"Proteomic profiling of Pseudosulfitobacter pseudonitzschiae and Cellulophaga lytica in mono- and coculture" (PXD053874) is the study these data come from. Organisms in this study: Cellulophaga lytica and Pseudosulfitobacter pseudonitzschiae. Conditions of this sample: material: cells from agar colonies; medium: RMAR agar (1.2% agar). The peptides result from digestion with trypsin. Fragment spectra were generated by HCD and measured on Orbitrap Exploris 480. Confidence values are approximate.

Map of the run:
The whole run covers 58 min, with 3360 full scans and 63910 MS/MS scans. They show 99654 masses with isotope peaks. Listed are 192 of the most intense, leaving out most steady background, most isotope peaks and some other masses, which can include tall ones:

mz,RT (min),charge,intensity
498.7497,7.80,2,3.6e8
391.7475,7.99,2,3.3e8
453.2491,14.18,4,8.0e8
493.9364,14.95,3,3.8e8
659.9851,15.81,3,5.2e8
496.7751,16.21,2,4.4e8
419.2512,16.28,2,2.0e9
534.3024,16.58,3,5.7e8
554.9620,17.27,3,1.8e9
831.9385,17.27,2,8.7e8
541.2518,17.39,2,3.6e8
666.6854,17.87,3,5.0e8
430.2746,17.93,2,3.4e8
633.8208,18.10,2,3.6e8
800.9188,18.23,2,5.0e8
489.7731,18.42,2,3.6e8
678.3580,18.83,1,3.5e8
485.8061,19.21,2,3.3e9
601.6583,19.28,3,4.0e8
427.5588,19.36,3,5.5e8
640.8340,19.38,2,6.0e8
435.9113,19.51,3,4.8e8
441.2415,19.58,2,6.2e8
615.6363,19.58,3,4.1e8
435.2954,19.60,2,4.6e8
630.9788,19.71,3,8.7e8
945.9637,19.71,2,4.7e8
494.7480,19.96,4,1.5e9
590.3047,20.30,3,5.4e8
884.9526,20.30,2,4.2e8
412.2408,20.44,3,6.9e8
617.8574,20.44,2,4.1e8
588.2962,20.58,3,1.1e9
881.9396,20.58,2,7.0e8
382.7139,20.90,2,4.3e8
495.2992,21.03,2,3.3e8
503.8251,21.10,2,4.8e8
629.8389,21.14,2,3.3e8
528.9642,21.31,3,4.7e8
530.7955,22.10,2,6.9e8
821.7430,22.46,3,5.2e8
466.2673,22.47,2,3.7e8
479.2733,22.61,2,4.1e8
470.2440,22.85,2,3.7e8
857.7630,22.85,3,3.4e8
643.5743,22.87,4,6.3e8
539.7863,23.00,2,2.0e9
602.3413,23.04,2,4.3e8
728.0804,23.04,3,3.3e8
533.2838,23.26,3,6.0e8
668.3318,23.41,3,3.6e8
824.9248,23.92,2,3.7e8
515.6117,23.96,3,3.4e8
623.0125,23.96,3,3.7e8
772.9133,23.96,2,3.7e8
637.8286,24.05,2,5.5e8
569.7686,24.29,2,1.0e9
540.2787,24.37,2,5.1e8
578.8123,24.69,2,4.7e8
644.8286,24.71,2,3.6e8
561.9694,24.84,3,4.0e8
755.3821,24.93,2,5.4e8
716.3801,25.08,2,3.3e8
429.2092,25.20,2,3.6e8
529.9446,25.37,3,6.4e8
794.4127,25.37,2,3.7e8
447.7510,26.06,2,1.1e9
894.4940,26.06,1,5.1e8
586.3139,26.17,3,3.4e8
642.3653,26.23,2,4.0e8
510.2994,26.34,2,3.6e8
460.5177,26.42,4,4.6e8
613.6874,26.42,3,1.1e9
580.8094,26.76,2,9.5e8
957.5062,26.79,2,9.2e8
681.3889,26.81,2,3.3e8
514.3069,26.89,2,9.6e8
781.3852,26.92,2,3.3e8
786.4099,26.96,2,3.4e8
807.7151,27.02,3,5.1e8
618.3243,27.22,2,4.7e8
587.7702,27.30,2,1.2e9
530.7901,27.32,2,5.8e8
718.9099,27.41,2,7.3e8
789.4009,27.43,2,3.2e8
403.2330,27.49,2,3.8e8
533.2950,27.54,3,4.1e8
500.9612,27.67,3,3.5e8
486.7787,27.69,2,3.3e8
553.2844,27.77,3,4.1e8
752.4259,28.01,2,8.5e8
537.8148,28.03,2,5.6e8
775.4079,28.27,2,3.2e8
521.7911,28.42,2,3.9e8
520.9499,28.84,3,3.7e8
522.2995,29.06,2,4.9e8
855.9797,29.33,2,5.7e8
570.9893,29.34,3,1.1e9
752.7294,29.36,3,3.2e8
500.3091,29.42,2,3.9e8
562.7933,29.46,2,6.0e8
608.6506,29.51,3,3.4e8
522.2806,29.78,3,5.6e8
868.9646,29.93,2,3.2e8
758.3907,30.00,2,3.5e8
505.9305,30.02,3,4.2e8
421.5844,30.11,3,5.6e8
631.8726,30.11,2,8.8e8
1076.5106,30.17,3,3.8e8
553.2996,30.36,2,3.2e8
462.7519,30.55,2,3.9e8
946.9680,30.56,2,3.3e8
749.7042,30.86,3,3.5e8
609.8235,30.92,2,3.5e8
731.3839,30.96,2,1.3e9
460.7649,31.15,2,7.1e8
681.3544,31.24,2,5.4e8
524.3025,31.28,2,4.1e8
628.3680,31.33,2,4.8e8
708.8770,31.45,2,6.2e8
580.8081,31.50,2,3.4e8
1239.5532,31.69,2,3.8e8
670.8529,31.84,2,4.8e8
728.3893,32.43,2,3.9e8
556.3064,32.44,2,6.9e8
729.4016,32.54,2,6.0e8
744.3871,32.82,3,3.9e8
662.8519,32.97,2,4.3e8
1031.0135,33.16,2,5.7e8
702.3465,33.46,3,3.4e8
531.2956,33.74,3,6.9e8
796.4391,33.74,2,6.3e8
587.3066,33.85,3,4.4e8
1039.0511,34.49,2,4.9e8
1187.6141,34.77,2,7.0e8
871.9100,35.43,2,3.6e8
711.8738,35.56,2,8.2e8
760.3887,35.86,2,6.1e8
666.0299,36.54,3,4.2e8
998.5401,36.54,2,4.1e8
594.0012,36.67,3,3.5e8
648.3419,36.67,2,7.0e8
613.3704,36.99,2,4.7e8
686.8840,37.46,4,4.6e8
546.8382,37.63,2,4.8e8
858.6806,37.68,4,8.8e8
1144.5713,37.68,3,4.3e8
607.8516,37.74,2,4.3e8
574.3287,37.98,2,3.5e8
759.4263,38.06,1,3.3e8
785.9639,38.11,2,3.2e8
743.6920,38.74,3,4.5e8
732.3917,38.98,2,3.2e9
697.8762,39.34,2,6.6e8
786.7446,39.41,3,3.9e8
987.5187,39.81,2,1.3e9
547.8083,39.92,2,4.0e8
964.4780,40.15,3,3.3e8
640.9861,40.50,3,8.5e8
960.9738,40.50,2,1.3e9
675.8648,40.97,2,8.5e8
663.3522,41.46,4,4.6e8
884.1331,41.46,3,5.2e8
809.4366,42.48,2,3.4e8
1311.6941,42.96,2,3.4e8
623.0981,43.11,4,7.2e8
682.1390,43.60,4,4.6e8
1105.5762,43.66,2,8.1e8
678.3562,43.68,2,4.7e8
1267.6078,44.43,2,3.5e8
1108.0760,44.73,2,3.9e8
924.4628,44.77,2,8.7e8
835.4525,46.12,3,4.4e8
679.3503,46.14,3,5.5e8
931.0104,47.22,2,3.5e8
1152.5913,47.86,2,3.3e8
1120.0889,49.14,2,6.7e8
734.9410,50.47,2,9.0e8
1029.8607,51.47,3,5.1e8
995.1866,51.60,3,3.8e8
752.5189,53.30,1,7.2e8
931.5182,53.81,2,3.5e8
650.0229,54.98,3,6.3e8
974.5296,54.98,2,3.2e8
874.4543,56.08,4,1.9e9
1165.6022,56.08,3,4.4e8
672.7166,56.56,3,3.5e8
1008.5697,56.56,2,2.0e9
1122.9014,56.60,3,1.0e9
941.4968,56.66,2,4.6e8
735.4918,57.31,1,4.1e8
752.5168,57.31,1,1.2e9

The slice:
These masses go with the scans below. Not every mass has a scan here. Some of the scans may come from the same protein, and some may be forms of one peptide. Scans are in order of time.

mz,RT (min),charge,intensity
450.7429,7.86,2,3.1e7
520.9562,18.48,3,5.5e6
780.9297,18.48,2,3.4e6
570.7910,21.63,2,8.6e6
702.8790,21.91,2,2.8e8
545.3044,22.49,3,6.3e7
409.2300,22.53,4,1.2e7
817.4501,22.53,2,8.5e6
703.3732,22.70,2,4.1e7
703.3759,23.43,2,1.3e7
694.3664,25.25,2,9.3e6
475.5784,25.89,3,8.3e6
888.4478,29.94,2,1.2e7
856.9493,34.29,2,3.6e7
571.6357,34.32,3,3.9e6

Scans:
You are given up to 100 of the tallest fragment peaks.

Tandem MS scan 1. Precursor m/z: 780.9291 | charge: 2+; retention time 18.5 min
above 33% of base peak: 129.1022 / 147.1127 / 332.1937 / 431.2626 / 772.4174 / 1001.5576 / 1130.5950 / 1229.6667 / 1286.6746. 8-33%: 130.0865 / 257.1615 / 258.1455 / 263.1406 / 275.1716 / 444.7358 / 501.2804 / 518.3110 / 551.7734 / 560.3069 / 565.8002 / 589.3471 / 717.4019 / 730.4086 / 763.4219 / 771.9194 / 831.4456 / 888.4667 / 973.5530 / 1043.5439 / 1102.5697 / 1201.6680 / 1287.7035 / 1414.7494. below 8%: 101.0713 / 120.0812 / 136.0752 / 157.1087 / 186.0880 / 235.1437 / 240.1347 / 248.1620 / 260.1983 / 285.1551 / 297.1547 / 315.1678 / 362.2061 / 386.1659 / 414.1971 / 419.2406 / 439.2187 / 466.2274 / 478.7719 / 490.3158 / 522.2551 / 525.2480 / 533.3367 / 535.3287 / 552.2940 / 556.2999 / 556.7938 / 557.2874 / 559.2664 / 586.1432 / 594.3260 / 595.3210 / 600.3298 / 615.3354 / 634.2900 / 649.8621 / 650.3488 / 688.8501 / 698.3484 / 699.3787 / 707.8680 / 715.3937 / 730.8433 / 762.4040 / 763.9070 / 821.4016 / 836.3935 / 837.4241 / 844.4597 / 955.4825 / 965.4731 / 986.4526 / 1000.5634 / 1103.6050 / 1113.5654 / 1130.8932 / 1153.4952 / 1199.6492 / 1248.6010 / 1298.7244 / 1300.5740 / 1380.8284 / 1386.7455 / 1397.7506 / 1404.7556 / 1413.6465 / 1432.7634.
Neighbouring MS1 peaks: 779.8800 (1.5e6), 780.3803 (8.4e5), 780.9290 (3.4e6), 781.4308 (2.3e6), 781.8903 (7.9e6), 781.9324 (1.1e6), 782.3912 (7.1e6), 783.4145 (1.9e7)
Interpreted peaks: [(147.1127, "y1 +K"), (275.1716, "y2 +Q"), (332.1937, "y3 +G"), (431.2626, "y4 +V"), (560.3069, "y5 +E"), (730.4086, "y7 +GL"), (844.4597, "y8 +N"), (1043.5439, "y10 +AQ"), (1404.7556, "y13 +YVV"), (419.2406, "b3 +RYV"), (518.3110, "b4 +V"), (589.3471, "b5 +A"), (717.4019, "b6 +Q"), (831.4456, "b7 +N"), (888.4667, "b8 +G"), (444.7358, "b8++"), (1001.5576, "b9 +L"), (501.2804, "b9++"), (1130.5950, "b10 +E"), (565.8002, "b10++"), (1229.6667, "b11 +V"), (615.3354, "b11++"), (1286.6746, "b12 +G"), (1414.7494, "b13 +Q"), (707.8680, "b13++"), (129.1022, "y1-H2O"), (130.0865, "y1-NH3"), (257.1615, "y2-H2O"), (258.1455, "y2-NH3"), (315.1678, "y3-NH3"), (955.4825, "y9-NH3"), (1386.7455, "y13-H2O"), (1113.5654, "b10-NH3"), (556.7938, "b10-H2O++"), (557.2874, "b10-NH3++"), (490.3158, "a4"), (973.5530, "a9"), (1201.6680, "a11"), (771.9194, "parent-H2O++"), (772.4174, "parent-NH3++"), (186.0880, "internal GQ"), (235.1437, "internal YV-CO"), (263.1406, "internal YV"), (285.1551, "internal NGL"), (362.2061, "internal YVV"), (414.1971, "internal NGLE"), (101.0713, "imm(Q)"), (136.0752, "imm(Y)")]
Ranked matches: {"RYVVAQNGLEVGQK": "firm"}

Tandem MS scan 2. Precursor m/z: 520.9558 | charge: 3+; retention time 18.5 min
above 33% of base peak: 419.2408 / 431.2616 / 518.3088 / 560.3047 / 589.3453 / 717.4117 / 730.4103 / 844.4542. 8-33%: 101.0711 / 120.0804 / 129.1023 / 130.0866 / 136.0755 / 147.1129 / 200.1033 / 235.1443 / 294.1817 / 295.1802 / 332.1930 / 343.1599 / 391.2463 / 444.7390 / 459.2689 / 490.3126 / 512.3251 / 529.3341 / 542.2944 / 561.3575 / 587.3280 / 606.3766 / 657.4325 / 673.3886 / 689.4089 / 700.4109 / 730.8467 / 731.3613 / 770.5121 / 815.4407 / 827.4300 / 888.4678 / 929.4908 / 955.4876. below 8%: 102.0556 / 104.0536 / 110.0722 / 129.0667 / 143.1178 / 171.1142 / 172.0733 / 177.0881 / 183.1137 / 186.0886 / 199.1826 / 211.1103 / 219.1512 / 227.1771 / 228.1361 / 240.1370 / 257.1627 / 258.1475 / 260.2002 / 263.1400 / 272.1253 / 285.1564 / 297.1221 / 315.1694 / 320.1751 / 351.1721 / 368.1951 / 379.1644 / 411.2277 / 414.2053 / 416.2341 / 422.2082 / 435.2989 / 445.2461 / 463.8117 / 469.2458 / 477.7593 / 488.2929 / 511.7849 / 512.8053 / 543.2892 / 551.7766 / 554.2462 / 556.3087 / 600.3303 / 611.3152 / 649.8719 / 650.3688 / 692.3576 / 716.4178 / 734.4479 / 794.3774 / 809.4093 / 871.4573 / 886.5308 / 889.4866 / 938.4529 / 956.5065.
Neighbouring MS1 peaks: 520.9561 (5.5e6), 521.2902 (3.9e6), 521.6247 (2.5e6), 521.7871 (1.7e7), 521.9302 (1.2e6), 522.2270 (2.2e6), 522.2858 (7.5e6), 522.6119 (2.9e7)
The same neutral mass as scan 1, in a different charge state and at about the same time. Recurring here: that scan's b8, b8++, y1, y3, y4, y5, y7 and y8.
Interpreted peaks: [(147.1129, "y1 +K"), (332.1930, "y3 +GQ"), (431.2616, "y4 +V"), (560.3047, "y5 +E"), (673.3886, "y6 +L"), (730.4103, "y7 +G"), (844.4542, "y8 +N"), (320.1751, "b2 +RY"), (419.2408, "b3 +V"), (518.3088, "b4 +V"), (589.3453, "b5 +A"), (295.1802, "b5++"), (717.4117, "b6 +Q"), (888.4678, "b8 +NG"), (444.7390, "b8++"), (129.1023, "y1-H2O"), (130.0866, "y1-NH3"), (257.1627, "y2-H2O"), (258.1475, "y2-NH3"), (315.1694, "y3-NH3"), (542.2944, "y5-H2O"), (827.4300, "y8-NH3"), (955.4876, "y9-NH3"), (477.7593, "y9-H2O++"), (391.2463, "a3"), (490.3126, "a4"), (689.4089, "a6"), (143.1178, "internal VA-CO"), (171.1142, "internal VA"), (172.0733, "internal NG"), (186.0886, "internal GQ"), (200.1033, "internal AQ"), (235.1443, "internal YV-CO"), (263.1400, "internal YV"), (285.1564, "internal NGL"), (101.0711, "imm(Q)"), (102.0556, "imm(E)"), (136.0755, "imm(Y)")]
Ranked matches: {"RYVVAQNGLEVGQK": "firm"}
Likely co-fragmented peptide: LNDLQGNLR/2 at m/z 521.79, with b2 228.1361, b3 343.1599, y4 459.2689, y5 587.3280, y6 700.4109, y7 815.4407

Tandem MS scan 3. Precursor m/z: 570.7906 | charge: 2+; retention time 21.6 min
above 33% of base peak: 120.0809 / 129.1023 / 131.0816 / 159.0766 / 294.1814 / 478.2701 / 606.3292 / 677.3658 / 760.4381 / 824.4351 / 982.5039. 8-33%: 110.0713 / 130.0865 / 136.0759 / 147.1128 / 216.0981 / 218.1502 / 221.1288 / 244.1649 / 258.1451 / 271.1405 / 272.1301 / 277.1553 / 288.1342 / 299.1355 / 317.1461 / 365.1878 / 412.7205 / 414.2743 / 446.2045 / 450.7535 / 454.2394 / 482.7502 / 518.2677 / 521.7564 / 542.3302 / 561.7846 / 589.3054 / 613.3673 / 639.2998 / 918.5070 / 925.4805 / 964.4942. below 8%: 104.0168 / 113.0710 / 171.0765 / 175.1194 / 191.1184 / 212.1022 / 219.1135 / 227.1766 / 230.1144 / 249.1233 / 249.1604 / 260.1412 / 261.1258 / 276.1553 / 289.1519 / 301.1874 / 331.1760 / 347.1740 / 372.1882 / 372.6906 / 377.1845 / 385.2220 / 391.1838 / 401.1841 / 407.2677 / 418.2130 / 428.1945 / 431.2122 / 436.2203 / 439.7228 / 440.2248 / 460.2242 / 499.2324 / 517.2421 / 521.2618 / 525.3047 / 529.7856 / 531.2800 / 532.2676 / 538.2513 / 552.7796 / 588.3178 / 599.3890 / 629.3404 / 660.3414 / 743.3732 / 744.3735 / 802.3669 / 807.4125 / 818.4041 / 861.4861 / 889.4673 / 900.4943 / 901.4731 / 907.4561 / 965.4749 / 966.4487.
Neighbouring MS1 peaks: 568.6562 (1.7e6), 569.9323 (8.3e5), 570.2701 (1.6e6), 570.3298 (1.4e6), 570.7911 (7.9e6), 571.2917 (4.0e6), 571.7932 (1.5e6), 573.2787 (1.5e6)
Interpreted peaks: [(147.1128, "y1 +K"), (218.1502, "y2 +A"), (365.1878, "y3 +M[+15.9949]"), (478.2701, "y4 +L"), (606.3292, "y5 +Q"), (677.3658, "y6 +A"), (824.4351, "y7 +F"), (412.7205, "y7++"), (925.4805, "y8 +T"), (982.5039, "y9 +G"), (159.0766, "b2 +SA"), (216.0981, "b3 +G"), (317.1461, "b4 +T"), (129.1023, "y1-H2O"), (130.0865, "y1-NH3"), (301.1874, "y3-CH4SO"), (347.1740, "y3-H2O"), (414.2743, "y4-CH4SO"), (542.3302, "y5-CH4SO"), (589.3054, "y5-NH3"), (613.3673, "y6-CH4SO"), (660.3414, "y6-NH3"), (760.4381, "y7-CH4SO"), (807.4125, "y7-NH3"), (861.4861, "y8-CH4SO"), (454.2394, "y8-H2O++"), (918.5070, "y9-CH4SO"), (964.4942, "y9-H2O"), (965.4749, "y9-NH3"), (482.7502, "y9-H2O++"), (518.2677, "y10-H2O++"), (299.1355, "b4-H2O"), (446.2045, "b5-H2O"), (517.2421, "b6-H2O"), (131.0816, "a2"), (289.1519, "a4"), (561.7846, "parent-H2O++"), (191.1184, "internal FA-CO"), (212.1022, "internal AGT-H2O"), (219.1135, "internal FA"), (221.1288, "internal TF-CO"), (230.1144, "internal AGT"), (249.1233, "internal TF"), (261.1258, "internal LM[+15.9949]"), (377.1845, "internal AGTF"), (460.2242, "internal AQLM[+15.9949]"), (120.0809, "imm(F)")]
Ranked matches: {"SAGTFAQLM[+15.9949]AK": "firm"}

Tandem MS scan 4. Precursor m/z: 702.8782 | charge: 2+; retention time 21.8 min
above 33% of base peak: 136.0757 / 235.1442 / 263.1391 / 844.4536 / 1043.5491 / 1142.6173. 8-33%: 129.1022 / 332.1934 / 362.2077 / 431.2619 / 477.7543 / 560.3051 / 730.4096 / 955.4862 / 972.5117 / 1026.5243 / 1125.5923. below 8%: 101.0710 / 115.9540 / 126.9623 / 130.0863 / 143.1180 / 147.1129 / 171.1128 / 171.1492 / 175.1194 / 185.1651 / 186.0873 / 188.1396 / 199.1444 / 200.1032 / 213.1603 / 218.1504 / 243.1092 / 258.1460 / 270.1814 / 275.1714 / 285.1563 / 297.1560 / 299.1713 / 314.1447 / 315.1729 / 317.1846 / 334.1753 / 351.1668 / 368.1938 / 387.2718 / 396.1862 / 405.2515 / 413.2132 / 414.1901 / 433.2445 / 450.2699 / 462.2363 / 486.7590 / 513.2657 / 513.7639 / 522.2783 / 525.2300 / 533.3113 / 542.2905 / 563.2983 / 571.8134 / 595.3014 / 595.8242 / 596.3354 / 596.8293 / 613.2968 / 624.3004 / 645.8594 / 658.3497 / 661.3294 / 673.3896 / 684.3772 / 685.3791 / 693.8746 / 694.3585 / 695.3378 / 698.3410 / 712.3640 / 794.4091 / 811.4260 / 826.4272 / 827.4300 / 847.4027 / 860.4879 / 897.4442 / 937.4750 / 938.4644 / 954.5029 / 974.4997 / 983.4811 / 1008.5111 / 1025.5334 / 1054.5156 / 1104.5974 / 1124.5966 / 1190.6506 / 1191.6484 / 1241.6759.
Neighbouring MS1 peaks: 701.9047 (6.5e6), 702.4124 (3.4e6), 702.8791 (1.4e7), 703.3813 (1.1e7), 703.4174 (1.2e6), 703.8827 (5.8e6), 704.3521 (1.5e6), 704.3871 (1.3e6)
Relative to scan 1, this peptide measures about 156.10 Da lighter. Recurring here: scan 1's y1, y2, y3, y4, y5, y7, y8 and y10. Shifted by that mass: that scan's b3 to 263.1391 (b2 here), b4 to 362.2077 (b3 here), b5 to 433.2445 (b4 here), b10 to 974.4997 (b9 here).
Interpreted peaks: [(147.1129, "y1 +K"), (275.1714, "y2 +Q"), (332.1934, "y3 +G"), (431.2619, "y4 +V"), (560.3051, "y5 +E"), (673.3896, "y6 +L"), (730.4096, "y7 +G"), (844.4536, "y8 +N"), (972.5117, "y9 +Q"), (486.7590, "y9++"), (1043.5491, "y10 +A"), (522.2783, "y10++"), (1142.6173, "y11 +V"), (571.8134, "y11++"), (1241.6759, "y12 +V"), (263.1391, "b2 +YV"), (362.2077, "b3 +V"), (433.2445, "b4 +A"), (974.4997, "b9"), (129.1022, "y1-H2O"), (130.0863, "y1-NH3"), (258.1460, "y2-NH3"), (542.2905, "y5-H2O"), (954.5029, "y9-H2O"), (955.4862, "y9-NH3"), (477.7543, "y9-H2O++"), (1025.5334, "y10-H2O"), (1026.5243, "y10-NH3"), (513.7639, "y10-NH3++"), (1124.5966, "y11-H2O"), (1125.5923, "y11-NH3"), (563.2983, "y11-NH3++"), (235.1442, "a2"), (405.2515, "a4"), (693.8746, "parent-H2O++"), (694.3585, "parent-NH3++"), (143.1180, "internal VA-CO"), (171.1128, "internal VA"), (171.1492, "internal VV-CO"), (186.0873, "internal GQ"), (199.1444, "internal VV"), (200.1032, "internal AQ"), (243.1092, "internal QN"), (270.1814, "internal VVA"), (285.1563, "internal NGL"), (299.1713, "internal VAQ"), (314.1447, "internal AQN"), (413.2132, "internal VAQN"), (101.0710, "imm(Q)"), (136.0757, "imm(Y)")]
Ranked matches: {"YVVAQNGLEVGQK": "firm"}

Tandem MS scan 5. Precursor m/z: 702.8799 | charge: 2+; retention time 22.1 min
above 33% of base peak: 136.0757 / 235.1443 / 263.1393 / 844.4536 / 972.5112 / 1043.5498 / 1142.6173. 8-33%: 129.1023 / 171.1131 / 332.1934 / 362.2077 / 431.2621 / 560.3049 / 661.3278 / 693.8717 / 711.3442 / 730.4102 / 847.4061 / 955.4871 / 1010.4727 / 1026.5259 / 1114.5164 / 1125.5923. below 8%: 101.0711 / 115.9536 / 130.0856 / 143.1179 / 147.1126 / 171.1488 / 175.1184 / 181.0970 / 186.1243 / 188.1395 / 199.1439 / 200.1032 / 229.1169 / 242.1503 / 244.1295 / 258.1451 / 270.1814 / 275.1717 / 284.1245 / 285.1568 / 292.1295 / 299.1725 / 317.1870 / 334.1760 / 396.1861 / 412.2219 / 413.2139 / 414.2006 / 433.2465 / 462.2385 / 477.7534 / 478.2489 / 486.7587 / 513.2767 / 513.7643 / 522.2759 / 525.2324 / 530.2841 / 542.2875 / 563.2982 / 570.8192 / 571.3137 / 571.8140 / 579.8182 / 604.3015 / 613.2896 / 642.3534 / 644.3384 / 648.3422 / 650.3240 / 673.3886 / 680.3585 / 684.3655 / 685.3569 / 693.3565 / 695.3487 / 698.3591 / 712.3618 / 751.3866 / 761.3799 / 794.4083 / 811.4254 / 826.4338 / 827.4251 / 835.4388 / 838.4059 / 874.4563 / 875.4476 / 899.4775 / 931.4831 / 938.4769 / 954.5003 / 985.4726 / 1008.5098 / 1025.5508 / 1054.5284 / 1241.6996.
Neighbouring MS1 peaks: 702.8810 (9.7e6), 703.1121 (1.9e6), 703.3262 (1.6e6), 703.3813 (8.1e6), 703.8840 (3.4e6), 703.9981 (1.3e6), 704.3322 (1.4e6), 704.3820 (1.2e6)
The same precursor as scan 4 and at about the same time. Recurring here: that scan's y7, y8, y9, y9++, y10, y10++, y11 and y11++.
Interpreted peaks: [(147.1126, "y1 +K"), (275.1717, "y2 +Q"), (332.1934, "y3 +G"), (431.2621, "y4 +V"), (560.3049, "y5 +E"), (673.3886, "y6 +L"), (730.4102, "y7 +G"), (844.4536, "y8 +N"), (972.5112, "y9 +Q"), (486.7587, "y9++"), (1043.5498, "y10 +A"), (522.2759, "y10++"), (1142.6173, "y11 +V"), (571.8140, "y11++"), (263.1393, "b2 +YV"), (362.2077, "b3 +V"), (433.2465, "b4 +A"), (129.1023, "y1-H2O"), (130.0856, "y1-NH3"), (258.1451, "y2-NH3"), (954.5003, "y9-H2O"), (955.4871, "y9-NH3"), (477.7534, "y9-H2O++"), (478.2489, "y9-NH3++"), (1026.5259, "y10-NH3"), (513.2767, "y10-H2O++"), (513.7643, "y10-NH3++"), (1125.5923, "y11-NH3"), (563.2982, "y11-NH3++"), (235.1443, "a2"), (693.8717, "parent-H2O++"), (143.1179, "internal VA-CO"), (171.1131, "internal VA"), (171.1488, "internal VV-CO"), (199.1439, "internal VV"), (200.1032, "internal AQ"), (229.1169, "internal EV"), (270.1814, "internal VVA"), (285.1568, "internal NGL"), (299.1725, "internal VAQ"), (413.2139, "internal VAQN"), (414.2006, "internal NGLE"), (101.0711, "imm(Q)"), (136.0757, "imm(Y)")]
Ranked matches: {"YVVAQNGLEVGQK": "firm"}

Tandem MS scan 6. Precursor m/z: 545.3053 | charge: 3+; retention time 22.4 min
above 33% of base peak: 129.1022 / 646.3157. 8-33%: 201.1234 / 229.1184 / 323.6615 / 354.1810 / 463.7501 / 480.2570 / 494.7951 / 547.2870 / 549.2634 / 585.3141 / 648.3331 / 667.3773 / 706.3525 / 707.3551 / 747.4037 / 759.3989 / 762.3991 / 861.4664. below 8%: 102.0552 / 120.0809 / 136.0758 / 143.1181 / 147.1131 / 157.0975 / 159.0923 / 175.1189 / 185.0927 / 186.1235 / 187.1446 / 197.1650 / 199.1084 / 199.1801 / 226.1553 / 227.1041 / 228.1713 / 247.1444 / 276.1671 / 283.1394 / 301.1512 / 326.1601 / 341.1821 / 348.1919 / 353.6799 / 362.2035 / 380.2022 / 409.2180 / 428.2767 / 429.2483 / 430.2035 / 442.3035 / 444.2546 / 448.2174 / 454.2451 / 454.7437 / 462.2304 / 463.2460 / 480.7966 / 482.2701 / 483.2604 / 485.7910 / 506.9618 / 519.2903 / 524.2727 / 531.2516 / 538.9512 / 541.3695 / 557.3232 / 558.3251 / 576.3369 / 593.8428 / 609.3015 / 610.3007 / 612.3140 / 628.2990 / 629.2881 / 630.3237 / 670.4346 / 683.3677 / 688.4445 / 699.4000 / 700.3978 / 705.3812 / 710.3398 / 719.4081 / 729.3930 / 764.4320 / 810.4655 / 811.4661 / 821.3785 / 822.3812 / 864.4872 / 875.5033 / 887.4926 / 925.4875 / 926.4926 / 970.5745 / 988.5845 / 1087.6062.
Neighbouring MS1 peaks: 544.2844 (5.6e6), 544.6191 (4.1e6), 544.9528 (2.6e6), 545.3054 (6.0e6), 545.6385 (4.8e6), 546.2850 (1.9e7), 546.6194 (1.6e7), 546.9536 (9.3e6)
Interpreted peaks: [(175.1189, "y1 +R"), (276.1671, "y2 +T"), (462.2304, "y4 +GE"), (549.2634, "y5 +S"), (646.3157, "y6 +P"), (323.6615, "y6++"), (759.3989, "y7 +L"), (380.2022, "y7++"), (887.4926, "y8 +K"), (444.2546, "y8++"), (1087.6062, "y10 +TV"), (593.8428, "y11++ +V"), (667.3773, "y12++ +F"), (506.9618, "y14+++ +GK"), (301.1512, "b3 +DGK"), (448.2174, "b4 +F"), (547.2870, "b5 +V"), (648.3331, "b6 +T"), (747.4037, "b7 +V"), (875.5033, "b8 +K"), (988.5845, "b9 +L"), (494.7951, "b9++"), (531.2516, "y5-H2O"), (628.2990, "y6-H2O"), (629.2881, "y6-NH3"), (283.1394, "b3-H2O"), (430.2035, "b4-H2O"), (630.3237, "b6-H2O"), (729.3930, "b7-H2O"), (429.2483, "b8-H2O++"), (970.5745, "b9-H2O"), (485.7910, "b9-H2O++"), (519.2903, "a5"), (719.4081, "a7"), (157.0975, "internal PS-CO"), (185.0927, "internal PS"), (186.1235, "internal GK"), (201.1234, "internal VT"), (228.1713, "internal VK"), (247.1444, "internal FV"), (348.1919, "internal FVT"), (442.3035, "internal TVKL"), (102.0552, "imm(E)"), (120.0809, "imm(F)")]
Ranked matches: {"DGKFVTVKLPSGETR": "firm"}
Likely co-fragmented peptide: WRLEPKDPEAYAR/3 at m/z 544.28, with y3 409.2180, y4 480.2570, b4 585.3141, y5 609.3015, y6 706.3525, b6 810.4655, y7 821.3785, b7 925.4875

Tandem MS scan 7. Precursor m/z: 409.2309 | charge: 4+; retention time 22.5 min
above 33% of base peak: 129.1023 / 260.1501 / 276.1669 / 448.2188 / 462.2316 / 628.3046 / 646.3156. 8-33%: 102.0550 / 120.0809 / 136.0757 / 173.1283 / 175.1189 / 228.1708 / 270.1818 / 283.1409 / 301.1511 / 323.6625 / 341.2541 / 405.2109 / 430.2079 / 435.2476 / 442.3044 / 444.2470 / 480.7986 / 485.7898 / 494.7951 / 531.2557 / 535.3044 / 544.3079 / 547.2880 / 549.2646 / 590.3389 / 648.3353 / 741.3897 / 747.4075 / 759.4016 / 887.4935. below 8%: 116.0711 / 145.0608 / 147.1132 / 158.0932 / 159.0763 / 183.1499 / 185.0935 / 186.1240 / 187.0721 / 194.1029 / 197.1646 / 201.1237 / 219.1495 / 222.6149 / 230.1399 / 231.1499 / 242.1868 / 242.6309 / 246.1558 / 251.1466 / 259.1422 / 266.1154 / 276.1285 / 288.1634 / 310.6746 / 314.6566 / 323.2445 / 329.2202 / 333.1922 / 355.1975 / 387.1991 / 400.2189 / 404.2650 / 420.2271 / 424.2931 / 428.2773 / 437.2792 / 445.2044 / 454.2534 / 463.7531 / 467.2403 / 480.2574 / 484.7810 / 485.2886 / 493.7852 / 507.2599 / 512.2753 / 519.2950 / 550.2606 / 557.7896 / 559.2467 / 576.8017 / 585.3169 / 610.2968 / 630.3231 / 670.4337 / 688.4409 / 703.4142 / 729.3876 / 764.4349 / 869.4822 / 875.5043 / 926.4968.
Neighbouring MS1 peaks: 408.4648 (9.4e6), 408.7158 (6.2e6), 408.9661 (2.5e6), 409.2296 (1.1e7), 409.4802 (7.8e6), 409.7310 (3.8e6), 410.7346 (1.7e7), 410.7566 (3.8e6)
The same neutral mass as scan 6, at another charge and at about the same time. The peaks in common include that scan's y2, y4, y5, y6, y6++, y7, y8 and y8++.
Interpreted peaks: [(175.1189, "y1 +R"), (276.1669, "y2 +T"), (405.2109, "y3 +E"), (462.2316, "y4 +G"), (549.2646, "y5 +S"), (646.3156, "y6 +P"), (323.6625, "y6++"), (759.4016, "y7 +L"), (887.4935, "y8 +K"), (444.2470, "y8++"), (493.7852, "y9++ +V"), (544.3079, "y10++ +T"), (301.1511, "b3 +DGK"), (448.2188, "b4 +F"), (547.2880, "b5 +V"), (648.3353, "b6 +T"), (747.4075, "b7 +V"), (875.5043, "b8 +K"), (494.7951, "b9++ +L"), (158.0932, "y1-NH3"), (259.1422, "y2-NH3"), (387.1991, "y3-H2O"), (194.1029, "y3-H2O++"), (445.2044, "y4-NH3"), (222.6149, "y4-H2O++"), (531.2557, "y5-H2O"), (628.3046, "y6-H2O"), (314.6566, "y6-H2O++"), (741.3897, "y7-H2O"), (869.4822, "y8-H2O"), (435.2476, "y8-H2O++"), (484.7810, "y9-H2O++"), (535.3044, "y10-H2O++"), (283.1409, "b3-H2O"), (430.2079, "b4-H2O"), (630.3231, "b6-H2O"), (729.3876, "b7-H2O"), (485.7898, "b9-H2O++"), (145.0608, "a2"), (420.2271, "a4"), (519.2950, "a5"), (159.0763, "internal GE-CO"), (173.1283, "internal VT-CO"), (185.0935, "internal PS"), (186.1240, "internal GK"), (187.0721, "internal GE"), (201.1237, "internal VT"), (228.1708, "internal VK"), (242.1868, "internal KL"), (329.2202, "internal TVK"), (333.1922, "internal GKF"), (341.2541, "internal VKL"), (355.1975, "internal LPSG"), (442.3044, "internal TVKL"), (102.0550, "imm(E)"), (120.0809, "imm(F)")]
Ranked matches: {"DGKFVTVKLPSGETR": "firm"}

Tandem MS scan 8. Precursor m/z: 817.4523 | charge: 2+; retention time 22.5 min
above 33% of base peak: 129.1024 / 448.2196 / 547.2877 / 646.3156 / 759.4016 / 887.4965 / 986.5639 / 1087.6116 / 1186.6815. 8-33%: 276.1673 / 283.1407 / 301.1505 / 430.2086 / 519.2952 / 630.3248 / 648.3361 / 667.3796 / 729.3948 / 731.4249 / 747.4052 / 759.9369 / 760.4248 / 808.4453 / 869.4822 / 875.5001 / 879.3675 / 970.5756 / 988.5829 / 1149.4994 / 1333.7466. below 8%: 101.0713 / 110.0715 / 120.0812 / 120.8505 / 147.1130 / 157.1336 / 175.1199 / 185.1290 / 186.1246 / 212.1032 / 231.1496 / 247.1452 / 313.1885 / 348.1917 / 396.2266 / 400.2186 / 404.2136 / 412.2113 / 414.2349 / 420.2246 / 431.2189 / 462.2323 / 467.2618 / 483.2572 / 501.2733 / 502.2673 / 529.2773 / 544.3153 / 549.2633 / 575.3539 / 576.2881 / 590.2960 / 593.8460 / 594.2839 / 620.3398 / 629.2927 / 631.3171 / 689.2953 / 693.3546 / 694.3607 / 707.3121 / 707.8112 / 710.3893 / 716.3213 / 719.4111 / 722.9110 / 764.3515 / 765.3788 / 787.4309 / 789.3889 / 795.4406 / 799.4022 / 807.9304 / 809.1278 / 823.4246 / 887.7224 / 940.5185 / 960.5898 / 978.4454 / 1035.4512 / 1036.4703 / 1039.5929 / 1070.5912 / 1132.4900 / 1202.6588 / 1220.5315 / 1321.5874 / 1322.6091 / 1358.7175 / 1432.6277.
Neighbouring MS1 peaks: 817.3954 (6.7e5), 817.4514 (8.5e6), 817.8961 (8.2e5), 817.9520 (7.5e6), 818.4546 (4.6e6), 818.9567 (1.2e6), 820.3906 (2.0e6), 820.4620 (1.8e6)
Same neutral mass as scan 6, in a different charge state and at about the same time. The peaks in common include scan 6's y4, y5, y6, y7, y8, y10, y11++ and y12++.
Interpreted peaks: [(175.1199, "y1 +R"), (276.1673, "y2 +T"), (462.2323, "y4 +GE"), (549.2633, "y5 +S"), (646.3156, "y6 +P"), (759.4016, "y7 +L"), (887.4965, "y8 +K"), (986.5639, "y9 +V"), (1087.6116, "y10 +T"), (544.3153, "y10++"), (1186.6815, "y11 +V"), (593.8460, "y11++"), (1333.7466, "y12 +F"), (667.3796, "y12++"), (731.4249, "y13++ +K"), (759.9369, "y14++ +G"), (301.1505, "b3 +DGK"), (448.2196, "b4 +F"), (547.2877, "b5 +V"), (648.3361, "b6 +T"), (747.4052, "b7 +V"), (875.5001, "b8 +K"), (988.5829, "b9 +L"), (629.2927, "y6-NH3"), (869.4822, "y8-H2O"), (1070.5912, "y10-NH3"), (722.9110, "y13-NH3++"), (283.1407, "b3-H2O"), (430.2086, "b4-H2O"), (529.2773, "b5-H2O"), (630.3248, "b6-H2O"), (729.3948, "b7-H2O"), (970.5756, "b9-H2O"), (420.2246, "a4"), (519.2952, "a5"), (620.3398, "a6"), (719.4111, "a7"), (960.5898, "a9"), (808.4453, "parent-H2O++"), (186.1246, "internal GK"), (247.1452, "internal FV"), (348.1917, "internal FVT"), (120.0812, "imm(F)")]
Ranked matches: {"DGKFVTVKLPSGETR": "firm"}

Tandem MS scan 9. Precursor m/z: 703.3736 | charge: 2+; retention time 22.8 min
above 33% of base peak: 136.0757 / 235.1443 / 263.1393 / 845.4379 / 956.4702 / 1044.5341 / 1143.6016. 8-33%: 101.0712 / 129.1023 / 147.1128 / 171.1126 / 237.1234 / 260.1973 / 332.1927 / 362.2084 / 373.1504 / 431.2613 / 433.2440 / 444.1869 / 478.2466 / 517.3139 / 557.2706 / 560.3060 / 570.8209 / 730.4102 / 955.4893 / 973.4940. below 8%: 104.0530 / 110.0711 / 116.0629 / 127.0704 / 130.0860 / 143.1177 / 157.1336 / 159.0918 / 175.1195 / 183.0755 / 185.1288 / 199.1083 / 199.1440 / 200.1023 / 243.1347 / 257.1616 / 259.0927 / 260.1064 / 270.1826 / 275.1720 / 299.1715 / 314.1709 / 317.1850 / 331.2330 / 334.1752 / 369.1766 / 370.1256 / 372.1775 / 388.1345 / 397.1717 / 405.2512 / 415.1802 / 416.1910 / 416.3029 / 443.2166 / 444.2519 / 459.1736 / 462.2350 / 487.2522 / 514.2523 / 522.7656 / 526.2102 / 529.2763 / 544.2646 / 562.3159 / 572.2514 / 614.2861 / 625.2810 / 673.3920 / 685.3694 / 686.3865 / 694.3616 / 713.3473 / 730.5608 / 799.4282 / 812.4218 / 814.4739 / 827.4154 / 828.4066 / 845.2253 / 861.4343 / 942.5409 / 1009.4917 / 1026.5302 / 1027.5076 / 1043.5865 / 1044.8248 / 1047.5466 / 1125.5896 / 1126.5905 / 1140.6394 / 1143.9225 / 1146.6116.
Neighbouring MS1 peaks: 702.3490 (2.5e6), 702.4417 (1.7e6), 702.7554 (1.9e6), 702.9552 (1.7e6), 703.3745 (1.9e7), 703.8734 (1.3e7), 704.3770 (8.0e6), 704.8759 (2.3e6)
Compared with scan 5, the neutral mass is about 0.99 Da heavier. The peaks in common include that scan's b4, y1, y2, y3, y4, y5, y6 and y7. Shifted by that mass, divided by the ion's charge: scan 5's y8 to 845.4379, y9 to 973.4940, y9++ to 487.2522, y10 to 1044.5341, y10++ to 522.7656.
Interpreted peaks: [(147.1128, "y1 +K"), (275.1720, "y2 +Q"), (332.1927, "y3 +G"), (431.2613, "y4 +V"), (560.3060, "y5 +E"), (673.3920, "y6 +L"), (730.4102, "y7 +G"), (845.4379, "y8 +N[+0.9840]"), (973.4940, "y9 +Q"), (487.2522, "y9++"), (1044.5341, "y10 +A"), (522.7656, "y10++"), (1143.6016, "y11 +V"), (263.1393, "b2 +YV"), (362.2084, "b3 +V"), (433.2440, "b4 +A"), (129.1023, "y1-H2O"), (130.0860, "y1-NH3"), (257.1616, "y2-H2O"), (828.4066, "y8-NH3"), (955.4893, "y9-H2O"), (956.4702, "y9-NH3"), (478.2466, "y9-H2O++"), (1026.5302, "y10-H2O"), (1027.5076, "y10-NH3"), (514.2523, "y10-NH3++"), (1125.5896, "y11-H2O"), (235.1443, "a2"), (405.2512, "a4"), (694.3616, "parent-H2O++"), (143.1177, "internal VA-CO"), (171.1126, "internal VA"), (199.1440, "internal VV"), (200.1023, "internal AQ"), (243.1347, "internal LE"), (270.1826, "internal VVA"), (299.1715, "internal VAQ"), (415.1802, "internal N[+0.9840]GLE"), (101.0712, "imm(Q)"), (136.0757, "imm(Y)"), (1126.5905, "y11-H2O 13C")]
Ranked matches: {"YVVAQN[+0.9840]GLEVGQK": "firm"}

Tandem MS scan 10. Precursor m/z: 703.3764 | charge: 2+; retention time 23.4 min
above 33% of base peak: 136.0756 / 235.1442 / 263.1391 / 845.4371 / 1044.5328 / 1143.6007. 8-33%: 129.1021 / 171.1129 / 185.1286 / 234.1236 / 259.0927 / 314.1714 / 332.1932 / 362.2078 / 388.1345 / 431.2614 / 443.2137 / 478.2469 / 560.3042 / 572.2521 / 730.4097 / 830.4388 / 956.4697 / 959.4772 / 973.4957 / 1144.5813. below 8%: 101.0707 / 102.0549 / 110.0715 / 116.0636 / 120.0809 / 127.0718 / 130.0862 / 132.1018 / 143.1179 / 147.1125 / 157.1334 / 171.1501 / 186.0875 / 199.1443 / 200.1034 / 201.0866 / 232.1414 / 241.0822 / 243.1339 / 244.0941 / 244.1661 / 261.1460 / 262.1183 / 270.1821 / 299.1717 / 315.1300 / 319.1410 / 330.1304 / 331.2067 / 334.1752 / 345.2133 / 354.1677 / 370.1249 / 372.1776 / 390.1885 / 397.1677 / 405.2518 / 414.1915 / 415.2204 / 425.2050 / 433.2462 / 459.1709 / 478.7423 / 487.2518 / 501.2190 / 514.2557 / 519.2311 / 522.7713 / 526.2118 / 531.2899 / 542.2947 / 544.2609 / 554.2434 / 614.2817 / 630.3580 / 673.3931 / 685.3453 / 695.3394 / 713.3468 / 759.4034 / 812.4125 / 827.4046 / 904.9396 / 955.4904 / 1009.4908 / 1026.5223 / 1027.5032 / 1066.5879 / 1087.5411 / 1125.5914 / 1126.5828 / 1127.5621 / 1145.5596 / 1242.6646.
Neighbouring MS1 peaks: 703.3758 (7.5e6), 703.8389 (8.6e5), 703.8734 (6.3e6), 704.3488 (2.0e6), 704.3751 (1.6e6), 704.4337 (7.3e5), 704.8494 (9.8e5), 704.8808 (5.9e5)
Same precursor as scan 9. The peaks in common include scan 9's y6, y7, y8, y9, y9++, y10, y10++ and y11.
Interpreted peaks: [(147.1125, "y1 +K"), (332.1932, "y3 +GQ"), (431.2614, "y4 +V"), (560.3042, "y5 +E"), (673.3931, "y6 +L"), (730.4097, "y7 +G"), (845.4371, "y8 +N[+0.9840]"), (973.4957, "y9 +Q"), (487.2518, "y9++"), (1044.5328, "y10 +A"), (522.7713, "y10++"), (1143.6007, "y11 +V"), (1242.6646, "y12 +V"), (263.1391, "b2 +YV"), (362.2078, "b3 +V"), (433.2462, "b4 +A"), (129.1021, "y1-H2O"), (130.0862, "y1-NH3"), (542.2947, "y5-H2O"), (955.4904, "y9-H2O"), (956.4697, "y9-NH3"), (478.2469, "y9-H2O++"), (478.7423, "y9-NH3++"), (1026.5223, "y10-H2O"), (1027.5032, "y10-NH3"), (514.2557, "y10-NH3++"), (1125.5914, "y11-H2O"), (1126.5828, "y11-NH3"), (235.1442, "a2"), (405.2518, "a4"), (143.1179, "internal VA-CO"), (171.1129, "internal VA"), (171.1501, "internal VV-CO"), (186.0875, "internal GQ"), (199.1443, "internal VV"), (200.1034, "internal AQ"), (243.1339, "internal LE"), (244.0941, "internal QN[+0.9840]"), (270.1821, "internal VVA"), (299.1717, "internal VAQ"), (315.1300, "internal AQN[+0.9840]"), (101.0707, "imm(Q)"), (102.0549, "imm(E)"), (136.0756, "imm(Y)")]
Ranked matches: {"YVVAQN[+0.9840]GLEVGQK": "good"}

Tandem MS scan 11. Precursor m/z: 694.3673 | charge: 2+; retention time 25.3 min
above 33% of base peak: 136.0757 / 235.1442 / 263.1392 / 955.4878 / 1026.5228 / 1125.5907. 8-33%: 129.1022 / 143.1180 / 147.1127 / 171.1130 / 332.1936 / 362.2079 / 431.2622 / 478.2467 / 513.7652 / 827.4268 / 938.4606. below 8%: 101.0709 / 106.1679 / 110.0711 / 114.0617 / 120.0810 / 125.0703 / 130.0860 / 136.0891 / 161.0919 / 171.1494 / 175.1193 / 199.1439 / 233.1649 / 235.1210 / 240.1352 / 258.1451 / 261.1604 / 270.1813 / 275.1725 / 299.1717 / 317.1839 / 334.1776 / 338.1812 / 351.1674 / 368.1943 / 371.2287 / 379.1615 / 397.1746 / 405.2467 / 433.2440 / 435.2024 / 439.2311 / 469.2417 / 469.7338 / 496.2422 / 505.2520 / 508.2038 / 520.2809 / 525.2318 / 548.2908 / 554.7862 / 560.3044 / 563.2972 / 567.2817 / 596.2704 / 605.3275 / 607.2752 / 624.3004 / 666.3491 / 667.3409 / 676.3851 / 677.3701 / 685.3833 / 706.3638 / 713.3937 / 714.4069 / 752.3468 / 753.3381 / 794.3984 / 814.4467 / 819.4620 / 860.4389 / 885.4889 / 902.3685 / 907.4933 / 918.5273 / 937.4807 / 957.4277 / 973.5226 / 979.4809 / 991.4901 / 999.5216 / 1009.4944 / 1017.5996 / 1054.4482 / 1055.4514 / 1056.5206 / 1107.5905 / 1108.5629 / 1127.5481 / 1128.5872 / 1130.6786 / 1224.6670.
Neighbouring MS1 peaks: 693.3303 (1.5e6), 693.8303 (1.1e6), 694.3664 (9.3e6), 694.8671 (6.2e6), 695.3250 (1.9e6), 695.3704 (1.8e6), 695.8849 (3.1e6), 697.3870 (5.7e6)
Interpreted peaks: [(147.1127, "y1 +K"), (275.1725, "y2 +Q"), (332.1936, "y3 +G"), (431.2622, "y4 +V"), (560.3044, "y5 +E"), (827.4268, "y8 +N[-17.0265]GL"), (955.4878, "y9 +Q"), (478.2467, "y9++"), (1026.5228, "y10 +A"), (513.7652, "y10++"), (1125.5907, "y11 +V"), (563.2972, "y11++"), (1224.6670, "y12 +V"), (263.1392, "b2 +YV"), (362.2079, "b3 +V"), (433.2440, "b4 +A"), (129.1022, "y1-H2O"), (130.0860, "y1-NH3"), (258.1451, "y2-NH3"), (937.4807, "y9-H2O"), (938.4606, "y9-NH3"), (469.2417, "y9-H2O++"), (469.7338, "y9-NH3++"), (1009.4944, "y10-NH3"), (505.2520, "y10-NH3++"), (1107.5905, "y11-H2O"), (1108.5629, "y11-NH3"), (554.7862, "y11-NH3++"), (235.1442, "a2"), (143.1180, "internal VA-CO"), (171.1130, "internal VA"), (171.1494, "internal VV-CO"), (199.1439, "internal VV"), (270.1813, "internal VVA"), (299.1717, "internal VAQ"), (397.1746, "internal N[-17.0265]GLE"), (101.0709, "imm(Q)"), (136.0757, "imm(Y)")]
Ranked matches: {"YVVAQN[-17.0265]GLEVGQK": "tentative"}

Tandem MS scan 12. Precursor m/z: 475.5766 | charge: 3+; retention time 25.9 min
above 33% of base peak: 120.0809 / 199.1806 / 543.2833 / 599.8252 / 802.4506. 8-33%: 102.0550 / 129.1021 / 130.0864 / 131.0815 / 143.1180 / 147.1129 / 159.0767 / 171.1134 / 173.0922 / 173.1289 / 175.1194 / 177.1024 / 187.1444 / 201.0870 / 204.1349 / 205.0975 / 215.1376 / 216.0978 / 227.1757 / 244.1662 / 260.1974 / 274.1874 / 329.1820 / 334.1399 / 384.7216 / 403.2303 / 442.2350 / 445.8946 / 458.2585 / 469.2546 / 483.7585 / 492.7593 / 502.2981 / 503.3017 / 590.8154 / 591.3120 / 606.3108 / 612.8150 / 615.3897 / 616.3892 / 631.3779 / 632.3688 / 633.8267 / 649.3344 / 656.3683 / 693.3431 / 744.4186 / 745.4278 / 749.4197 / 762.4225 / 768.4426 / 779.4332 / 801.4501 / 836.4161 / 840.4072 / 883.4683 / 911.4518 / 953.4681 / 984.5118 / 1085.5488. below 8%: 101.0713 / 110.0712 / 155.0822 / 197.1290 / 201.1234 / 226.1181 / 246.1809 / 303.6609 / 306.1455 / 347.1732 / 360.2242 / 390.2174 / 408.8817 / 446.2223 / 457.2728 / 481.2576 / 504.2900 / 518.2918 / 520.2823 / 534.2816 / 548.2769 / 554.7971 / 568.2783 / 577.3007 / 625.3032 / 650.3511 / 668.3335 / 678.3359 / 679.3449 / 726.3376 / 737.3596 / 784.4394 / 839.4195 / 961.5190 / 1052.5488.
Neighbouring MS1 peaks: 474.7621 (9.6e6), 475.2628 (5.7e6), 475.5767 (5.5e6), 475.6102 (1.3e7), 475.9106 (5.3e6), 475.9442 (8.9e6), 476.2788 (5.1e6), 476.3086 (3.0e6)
Relative to scan 3, the neutral mass is about 284.14 Da heavier. Recurring here: that scan's b2, b3 and y1. Shifted by that mass, divided by the ion's charge: that scan's y3 to 649.3344 (y6 here), y4 to 762.4225 (y7 here), y6 to 961.5190 (y9 here), y7++ to 554.7971 (y10++ here).
Interpreted peaks: [(147.1129, "y1 +K"), (204.1349, "y2 +G"), (518.2918, "y5 +AKD"), (649.3344, "y6 +M"), (762.4225, "y7 +L"), (961.5190, "y9 +AQ"), (481.2576, "y9++"), (554.7971, "y10++ +F"), (633.8267, "y12++ +GT"), (159.0767, "b2 +SA"), (216.0978, "b3 +G"), (129.1021, "y1-H2O"), (130.0864, "y1-NH3"), (744.4186, "y7-H2O"), (131.0815, "a2"), (101.0713, "imm(Q)"), (120.0809, "imm(F)")]
Ranked matches: {"SAGTFAQLMAKDGK": "good"}
Likely co-fragmented peptide: LIITTDHGTINVK/3 at m/z 475.61, with b2 227.1757, y2 246.1809, y3 360.2242, y6 631.3779, y7 768.4426, y8 883.4683, y9 984.5118

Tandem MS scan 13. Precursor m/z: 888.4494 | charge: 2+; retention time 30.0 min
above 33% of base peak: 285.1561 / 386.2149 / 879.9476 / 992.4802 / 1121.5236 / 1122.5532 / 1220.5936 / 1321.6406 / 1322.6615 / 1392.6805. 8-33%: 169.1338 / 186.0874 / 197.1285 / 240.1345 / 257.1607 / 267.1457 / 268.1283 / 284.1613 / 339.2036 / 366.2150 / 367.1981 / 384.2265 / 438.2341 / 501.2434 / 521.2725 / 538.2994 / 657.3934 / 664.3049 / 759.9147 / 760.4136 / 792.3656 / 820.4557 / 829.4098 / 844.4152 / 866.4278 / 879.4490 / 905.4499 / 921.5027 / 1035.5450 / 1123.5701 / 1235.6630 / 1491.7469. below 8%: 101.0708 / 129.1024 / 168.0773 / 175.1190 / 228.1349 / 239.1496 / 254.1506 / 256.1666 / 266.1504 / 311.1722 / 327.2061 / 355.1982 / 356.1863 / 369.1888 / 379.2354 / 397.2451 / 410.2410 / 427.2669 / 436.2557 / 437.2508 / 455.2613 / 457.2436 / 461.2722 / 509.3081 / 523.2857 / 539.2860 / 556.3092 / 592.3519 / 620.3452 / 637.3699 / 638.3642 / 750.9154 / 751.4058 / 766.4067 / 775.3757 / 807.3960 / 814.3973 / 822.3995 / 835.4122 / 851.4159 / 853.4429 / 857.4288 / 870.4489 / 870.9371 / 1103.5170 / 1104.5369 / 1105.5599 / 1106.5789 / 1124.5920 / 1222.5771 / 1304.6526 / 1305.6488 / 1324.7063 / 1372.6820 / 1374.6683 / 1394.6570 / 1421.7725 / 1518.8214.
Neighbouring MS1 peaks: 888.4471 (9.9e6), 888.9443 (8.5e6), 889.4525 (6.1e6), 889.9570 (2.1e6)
Interpreted peaks: [(175.1190, "y1 +R"), (386.2149, "y3 +PN"), (501.2434, "y4 +D"), (664.3049, "y5 +Y"), (792.3656, "y6 +Q"), (905.4499, "y7 +I"), (992.4802, "y8 +S"), (1121.5236, "y9 +E"), (1220.5936, "y10 +V"), (1321.6406, "y11 +T"), (1392.6805, "y12 +A"), (1491.7469, "y13 +V"), (186.0874, "b2 +QG"), (285.1561, "b3 +V"), (384.2265, "b4 +V"), (455.2613, "b5 +A"), (556.3092, "b6 +T"), (369.1888, "y3-NH3"), (1103.5170, "y9-H2O"), (1374.6683, "y12-H2O"), (168.0773, "b2-H2O"), (267.1457, "b3-H2O"), (268.1283, "b3-NH3"), (366.2150, "b4-H2O"), (367.1981, "b4-NH3"), (437.2508, "b5-H2O"), (438.2341, "b5-NH3"), (538.2994, "b6-H2O"), (539.2860, "b6-NH3"), (637.3699, "b7-H2O"), (766.4067, "b8-H2O"), (853.4429, "b9-H2O"), (1372.6820, "b13-H2O"), (101.0708, "a1"), (257.1607, "a3"), (427.2669, "a5"), (879.4490, "parent-H2O++"), (256.1666, "internal GVV"), (327.2061, "internal GVVA"), (879.9476, "parent-H2O++ 13C")]
Ranked matches: {"QGVVATVESIQYDPNR": "firm"}

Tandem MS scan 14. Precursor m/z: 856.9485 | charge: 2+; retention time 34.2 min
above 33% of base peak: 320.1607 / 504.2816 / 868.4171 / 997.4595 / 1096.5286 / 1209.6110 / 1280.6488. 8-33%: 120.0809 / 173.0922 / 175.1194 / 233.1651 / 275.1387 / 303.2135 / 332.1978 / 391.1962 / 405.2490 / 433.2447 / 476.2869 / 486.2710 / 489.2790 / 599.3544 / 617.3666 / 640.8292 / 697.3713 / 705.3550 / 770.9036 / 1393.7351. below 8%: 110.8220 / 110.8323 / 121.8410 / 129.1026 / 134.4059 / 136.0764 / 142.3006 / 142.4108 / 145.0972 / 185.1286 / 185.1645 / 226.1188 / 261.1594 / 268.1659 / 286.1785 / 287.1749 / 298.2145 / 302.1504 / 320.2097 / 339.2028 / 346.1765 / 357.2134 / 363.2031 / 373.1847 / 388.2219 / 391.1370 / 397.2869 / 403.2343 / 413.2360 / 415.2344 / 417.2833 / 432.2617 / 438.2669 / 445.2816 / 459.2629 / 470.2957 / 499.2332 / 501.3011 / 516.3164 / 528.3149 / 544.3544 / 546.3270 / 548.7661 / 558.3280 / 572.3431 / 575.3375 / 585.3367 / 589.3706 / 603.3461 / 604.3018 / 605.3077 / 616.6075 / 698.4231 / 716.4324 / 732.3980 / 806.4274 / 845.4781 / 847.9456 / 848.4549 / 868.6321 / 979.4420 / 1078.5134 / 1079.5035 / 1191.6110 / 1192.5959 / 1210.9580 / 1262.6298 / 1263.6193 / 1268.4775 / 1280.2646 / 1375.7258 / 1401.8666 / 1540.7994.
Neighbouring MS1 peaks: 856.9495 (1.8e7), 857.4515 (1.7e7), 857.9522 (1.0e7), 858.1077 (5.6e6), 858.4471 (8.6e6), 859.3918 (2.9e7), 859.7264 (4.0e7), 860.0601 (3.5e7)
Interpreted peaks: [(175.1194, "y1 +R"), (303.2135, "y2 +K"), (432.2617, "y3 +E"), (489.2790, "y4 +G"), (604.3018, "y5 +D"), (705.3550, "y6 +T"), (868.4171, "y7 +Y"), (997.4595, "y8 +E"), (499.2332, "y8++"), (1096.5286, "y9 +V"), (548.7661, "y9++"), (1209.6110, "y10 +L"), (605.3077, "y10++"), (1280.6488, "y11 +A"), (640.8292, "y11++"), (1393.7351, "y12 +I"), (697.3713, "y12++"), (1540.7994, "y13 +F"), (770.9036, "y13++"), (806.4274, "y14++ +A"), (173.0922, "b2 +TA"), (320.1607, "b3 +F"), (433.2447, "b4 +I"), (504.2816, "b5 +A"), (617.3666, "b6 +L"), (716.4324, "b7 +V"), (845.4781, "b8 +E"), (979.4420, "y8-H2O"), (1078.5134, "y9-H2O"), (1079.5035, "y9-NH3"), (1191.6110, "y10-H2O"), (1192.5959, "y10-NH3"), (1262.6298, "y11-H2O"), (1375.7258, "y12-H2O"), (302.1504, "b3-H2O"), (415.2344, "b4-H2O"), (486.2710, "b5-H2O"), (599.3544, "b6-H2O"), (698.4231, "b7-H2O"), (1263.6193, "b12-H2O"), (145.0972, "a2"), (405.2490, "a4"), (476.2869, "a5"), (589.3706, "a6"), (847.9456, "parent-H2O++"), (185.1286, "internal IA"), (233.1651, "internal FI-CO"), (261.1594, "internal FI"), (298.2145, "internal IAL"), (332.1978, "internal AFI"), (403.2343, "internal AFIA"), (445.2816, "internal FIAL"), (120.0809, "imm(F)"), (136.0764, "imm(Y)"), (848.4549, "parent-H2O++ 13C")]
Ranked matches: {"TAFIALVEYTDGEKR": "firm"}

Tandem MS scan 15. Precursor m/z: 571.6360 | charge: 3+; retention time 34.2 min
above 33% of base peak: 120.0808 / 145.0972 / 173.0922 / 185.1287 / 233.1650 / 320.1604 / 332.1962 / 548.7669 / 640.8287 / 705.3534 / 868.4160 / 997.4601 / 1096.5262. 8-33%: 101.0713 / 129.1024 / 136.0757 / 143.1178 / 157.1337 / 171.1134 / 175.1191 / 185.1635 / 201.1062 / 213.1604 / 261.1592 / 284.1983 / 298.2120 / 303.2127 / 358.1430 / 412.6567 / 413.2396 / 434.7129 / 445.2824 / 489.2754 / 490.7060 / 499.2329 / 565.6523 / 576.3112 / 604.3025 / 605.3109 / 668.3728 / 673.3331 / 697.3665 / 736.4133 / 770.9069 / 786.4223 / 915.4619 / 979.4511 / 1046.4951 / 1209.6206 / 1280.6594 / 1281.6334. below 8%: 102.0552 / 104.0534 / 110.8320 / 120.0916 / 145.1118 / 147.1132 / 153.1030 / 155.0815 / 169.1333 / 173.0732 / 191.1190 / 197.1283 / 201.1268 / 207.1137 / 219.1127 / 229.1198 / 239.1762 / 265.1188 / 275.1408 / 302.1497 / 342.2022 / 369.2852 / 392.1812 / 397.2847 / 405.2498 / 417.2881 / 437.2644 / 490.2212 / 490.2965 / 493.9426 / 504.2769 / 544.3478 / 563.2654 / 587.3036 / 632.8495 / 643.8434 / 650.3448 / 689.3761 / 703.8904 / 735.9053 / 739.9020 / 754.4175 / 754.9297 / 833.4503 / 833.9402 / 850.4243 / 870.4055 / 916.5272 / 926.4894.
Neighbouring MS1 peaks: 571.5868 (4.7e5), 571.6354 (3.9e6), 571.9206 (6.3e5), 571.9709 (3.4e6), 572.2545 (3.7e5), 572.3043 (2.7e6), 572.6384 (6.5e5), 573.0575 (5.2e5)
Same neutral mass as scan 14, in a different charge state and at about the same time. Recurring here: scan 14's y9, y9++, y10, y10++, y11, y11++, y12++ and y13++.
Interpreted peaks: [(175.1191, "y1 +R"), (303.2127, "y2 +K"), (489.2754, "y4 +GE"), (604.3025, "y5 +D"), (705.3534, "y6 +T"), (868.4160, "y7 +Y"), (434.7129, "y7++"), (997.4601, "y8 +E"), (499.2329, "y8++"), (1096.5262, "y9 +V"), (548.7669, "y9++"), (1209.6206, "y10 +L"), (605.3109, "y10++"), (1280.6594, "y11 +A"), (640.8287, "y11++"), (697.3665, "y12++ +I"), (770.9069, "y13++ +F"), (173.0922, "b2 +TA"), (320.1604, "b3 +F"), (504.2769, "b5 +IA"), (1281.6334, "b12"), (979.4511, "y8-H2O"), (490.2212, "y8-H2O++"), (155.0815, "b2-H2O"), (302.1497, "b3-H2O"), (145.0972, "a2"), (157.1337, "internal IA-CO"), (185.1287, "internal IA"), (185.1635, "internal LV-CO"), (191.1190, "internal AF-CO"), (213.1604, "internal LV"), (219.1127, "internal AF"), (229.1198, "internal VE"), (233.1650, "internal FI-CO"), (261.1592, "internal FI"), (265.1188, "internal YT"), (284.1983, "internal ALV"), (298.2120, "internal IAL"), (332.1962, "internal AFI"), (342.2022, "internal LVE"), (392.1812, "internal VEY"), (413.2396, "internal ALVE"), (445.2824, "internal FIAL"), (102.0552, "imm(E)"), (120.0808, "imm(F)"), (136.0757, "imm(Y)")]
Ranked matches: {"TAFIALVEYTDGEKR": "firm"}

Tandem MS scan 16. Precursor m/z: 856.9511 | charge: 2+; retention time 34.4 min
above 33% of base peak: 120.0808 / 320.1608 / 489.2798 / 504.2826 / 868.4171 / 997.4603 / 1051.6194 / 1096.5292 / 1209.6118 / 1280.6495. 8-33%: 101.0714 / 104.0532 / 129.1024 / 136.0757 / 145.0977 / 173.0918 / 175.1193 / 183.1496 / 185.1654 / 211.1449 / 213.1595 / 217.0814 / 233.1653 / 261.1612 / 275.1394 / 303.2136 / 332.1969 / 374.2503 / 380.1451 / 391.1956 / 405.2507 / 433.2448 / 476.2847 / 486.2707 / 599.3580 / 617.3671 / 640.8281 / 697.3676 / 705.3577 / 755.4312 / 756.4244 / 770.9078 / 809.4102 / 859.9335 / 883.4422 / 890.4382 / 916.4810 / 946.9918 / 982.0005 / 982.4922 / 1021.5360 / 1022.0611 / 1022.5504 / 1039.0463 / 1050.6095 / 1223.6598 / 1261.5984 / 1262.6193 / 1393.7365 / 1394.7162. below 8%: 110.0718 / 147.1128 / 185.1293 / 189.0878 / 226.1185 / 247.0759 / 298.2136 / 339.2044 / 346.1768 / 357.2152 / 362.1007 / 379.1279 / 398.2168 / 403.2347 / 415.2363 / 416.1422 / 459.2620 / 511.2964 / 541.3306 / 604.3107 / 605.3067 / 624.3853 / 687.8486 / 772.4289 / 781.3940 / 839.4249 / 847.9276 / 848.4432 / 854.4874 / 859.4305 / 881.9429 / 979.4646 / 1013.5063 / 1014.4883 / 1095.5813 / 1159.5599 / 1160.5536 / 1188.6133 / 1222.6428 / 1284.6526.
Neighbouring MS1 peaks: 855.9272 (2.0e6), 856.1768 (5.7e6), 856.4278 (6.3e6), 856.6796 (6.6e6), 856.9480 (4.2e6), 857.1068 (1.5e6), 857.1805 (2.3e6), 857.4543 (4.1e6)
The same neutral mass as scan 15, in a different charge state and at about the same time. Shared peaks include scan 15's y8, y9, y10, y10++, y11, y11++, y12++ and y13++.
Interpreted peaks: [(175.1193, "y1 +R"), (303.2136, "y2 +K"), (489.2798, "y4 +GE"), (604.3107, "y5 +D"), (705.3577, "y6 +T"), (868.4171, "y7 +Y"), (997.4603, "y8 +E"), (1096.5292, "y9 +V"), (1209.6118, "y10 +L"), (605.3067, "y10++"), (1280.6495, "y11 +A"), (640.8281, "y11++"), (1393.7365, "y12 +I"), (697.3676, "y12++"), (770.9078, "y13++ +F"), (173.0918, "b2 +TA"), (320.1608, "b3 +F"), (433.2448, "b4 +I"), (504.2826, "b5 +A"), (617.3671, "b6 +L"), (415.2363, "b4-H2O"), (486.2707, "b5-H2O"), (599.3580, "b6-H2O"), (145.0977, "a2"), (405.2507, "a4"), (476.2847, "a5"), (185.1293, "internal IA"), (185.1654, "internal LV-CO"), (189.0878, "internal TD-CO"), (213.1595, "internal LV"), (217.0814, "internal TD"), (233.1653, "internal FI-CO"), (261.1612, "internal FI"), (298.2136, "internal IAL"), (332.1969, "internal AFI"), (380.1451, "internal YTD"), (403.2347, "internal AFIA"), (120.0808, "imm(F)"), (136.0757, "imm(Y)")]
Ranked matches: {"TAFIALVEYTDGEKR": "firm"}
Likely co-fragmented peptide: MDDQGDPVVMLLNHK/2 at m/z 856.41, with y1 147.1128, b2 247.0759, b3 362.1007, y3 398.2168, y4 511.2964, y5 624.3853, y7 854.4874, y9 1050.6095

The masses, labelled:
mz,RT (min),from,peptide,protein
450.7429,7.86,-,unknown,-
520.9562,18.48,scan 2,RYVVAQNGLEVGQK,rplB
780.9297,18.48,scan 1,RYVVAQNGLEVGQK,rplB
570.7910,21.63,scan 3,SAGTFAQLM[+15.9949]AK,rplB
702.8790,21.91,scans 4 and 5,YVVAQNGLEVGQK,rplB
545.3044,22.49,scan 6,DGKFVTVKLPSGETR,rplB
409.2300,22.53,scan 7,DGKFVTVKLPSGETR,rplB
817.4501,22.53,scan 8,DGKFVTVKLPSGETR,rplB
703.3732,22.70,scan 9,YVVAQN[+0.9840]GLEVGQK,rplB
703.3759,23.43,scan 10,YVVAQN[+0.9840]GLEVGQK,rplB
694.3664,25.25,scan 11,YVVAQN[-17.0265]GLEVGQK (only a guess),"rplB, if the peptide is right"
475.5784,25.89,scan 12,SAGTFAQLMAKDGK,rplB
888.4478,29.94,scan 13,QGVVATVESIQYDPNR,rplB
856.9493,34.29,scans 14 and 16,TAFIALVEYTDGEKR,rplB
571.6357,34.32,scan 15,TAFIALVEYTDGEKR,rplB

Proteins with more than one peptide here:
- Scans 1, 2, 3, 4, 5, 6, 7, 8, 9, 10, 12, 13, 14, 15 and 16: 7 peptides of Large ribosomal subunit protein uL2 (rplB, F0REZ5). These scans cover residues 72-115 and 157-182 of its 274 residues. Scan 11 may belong here too.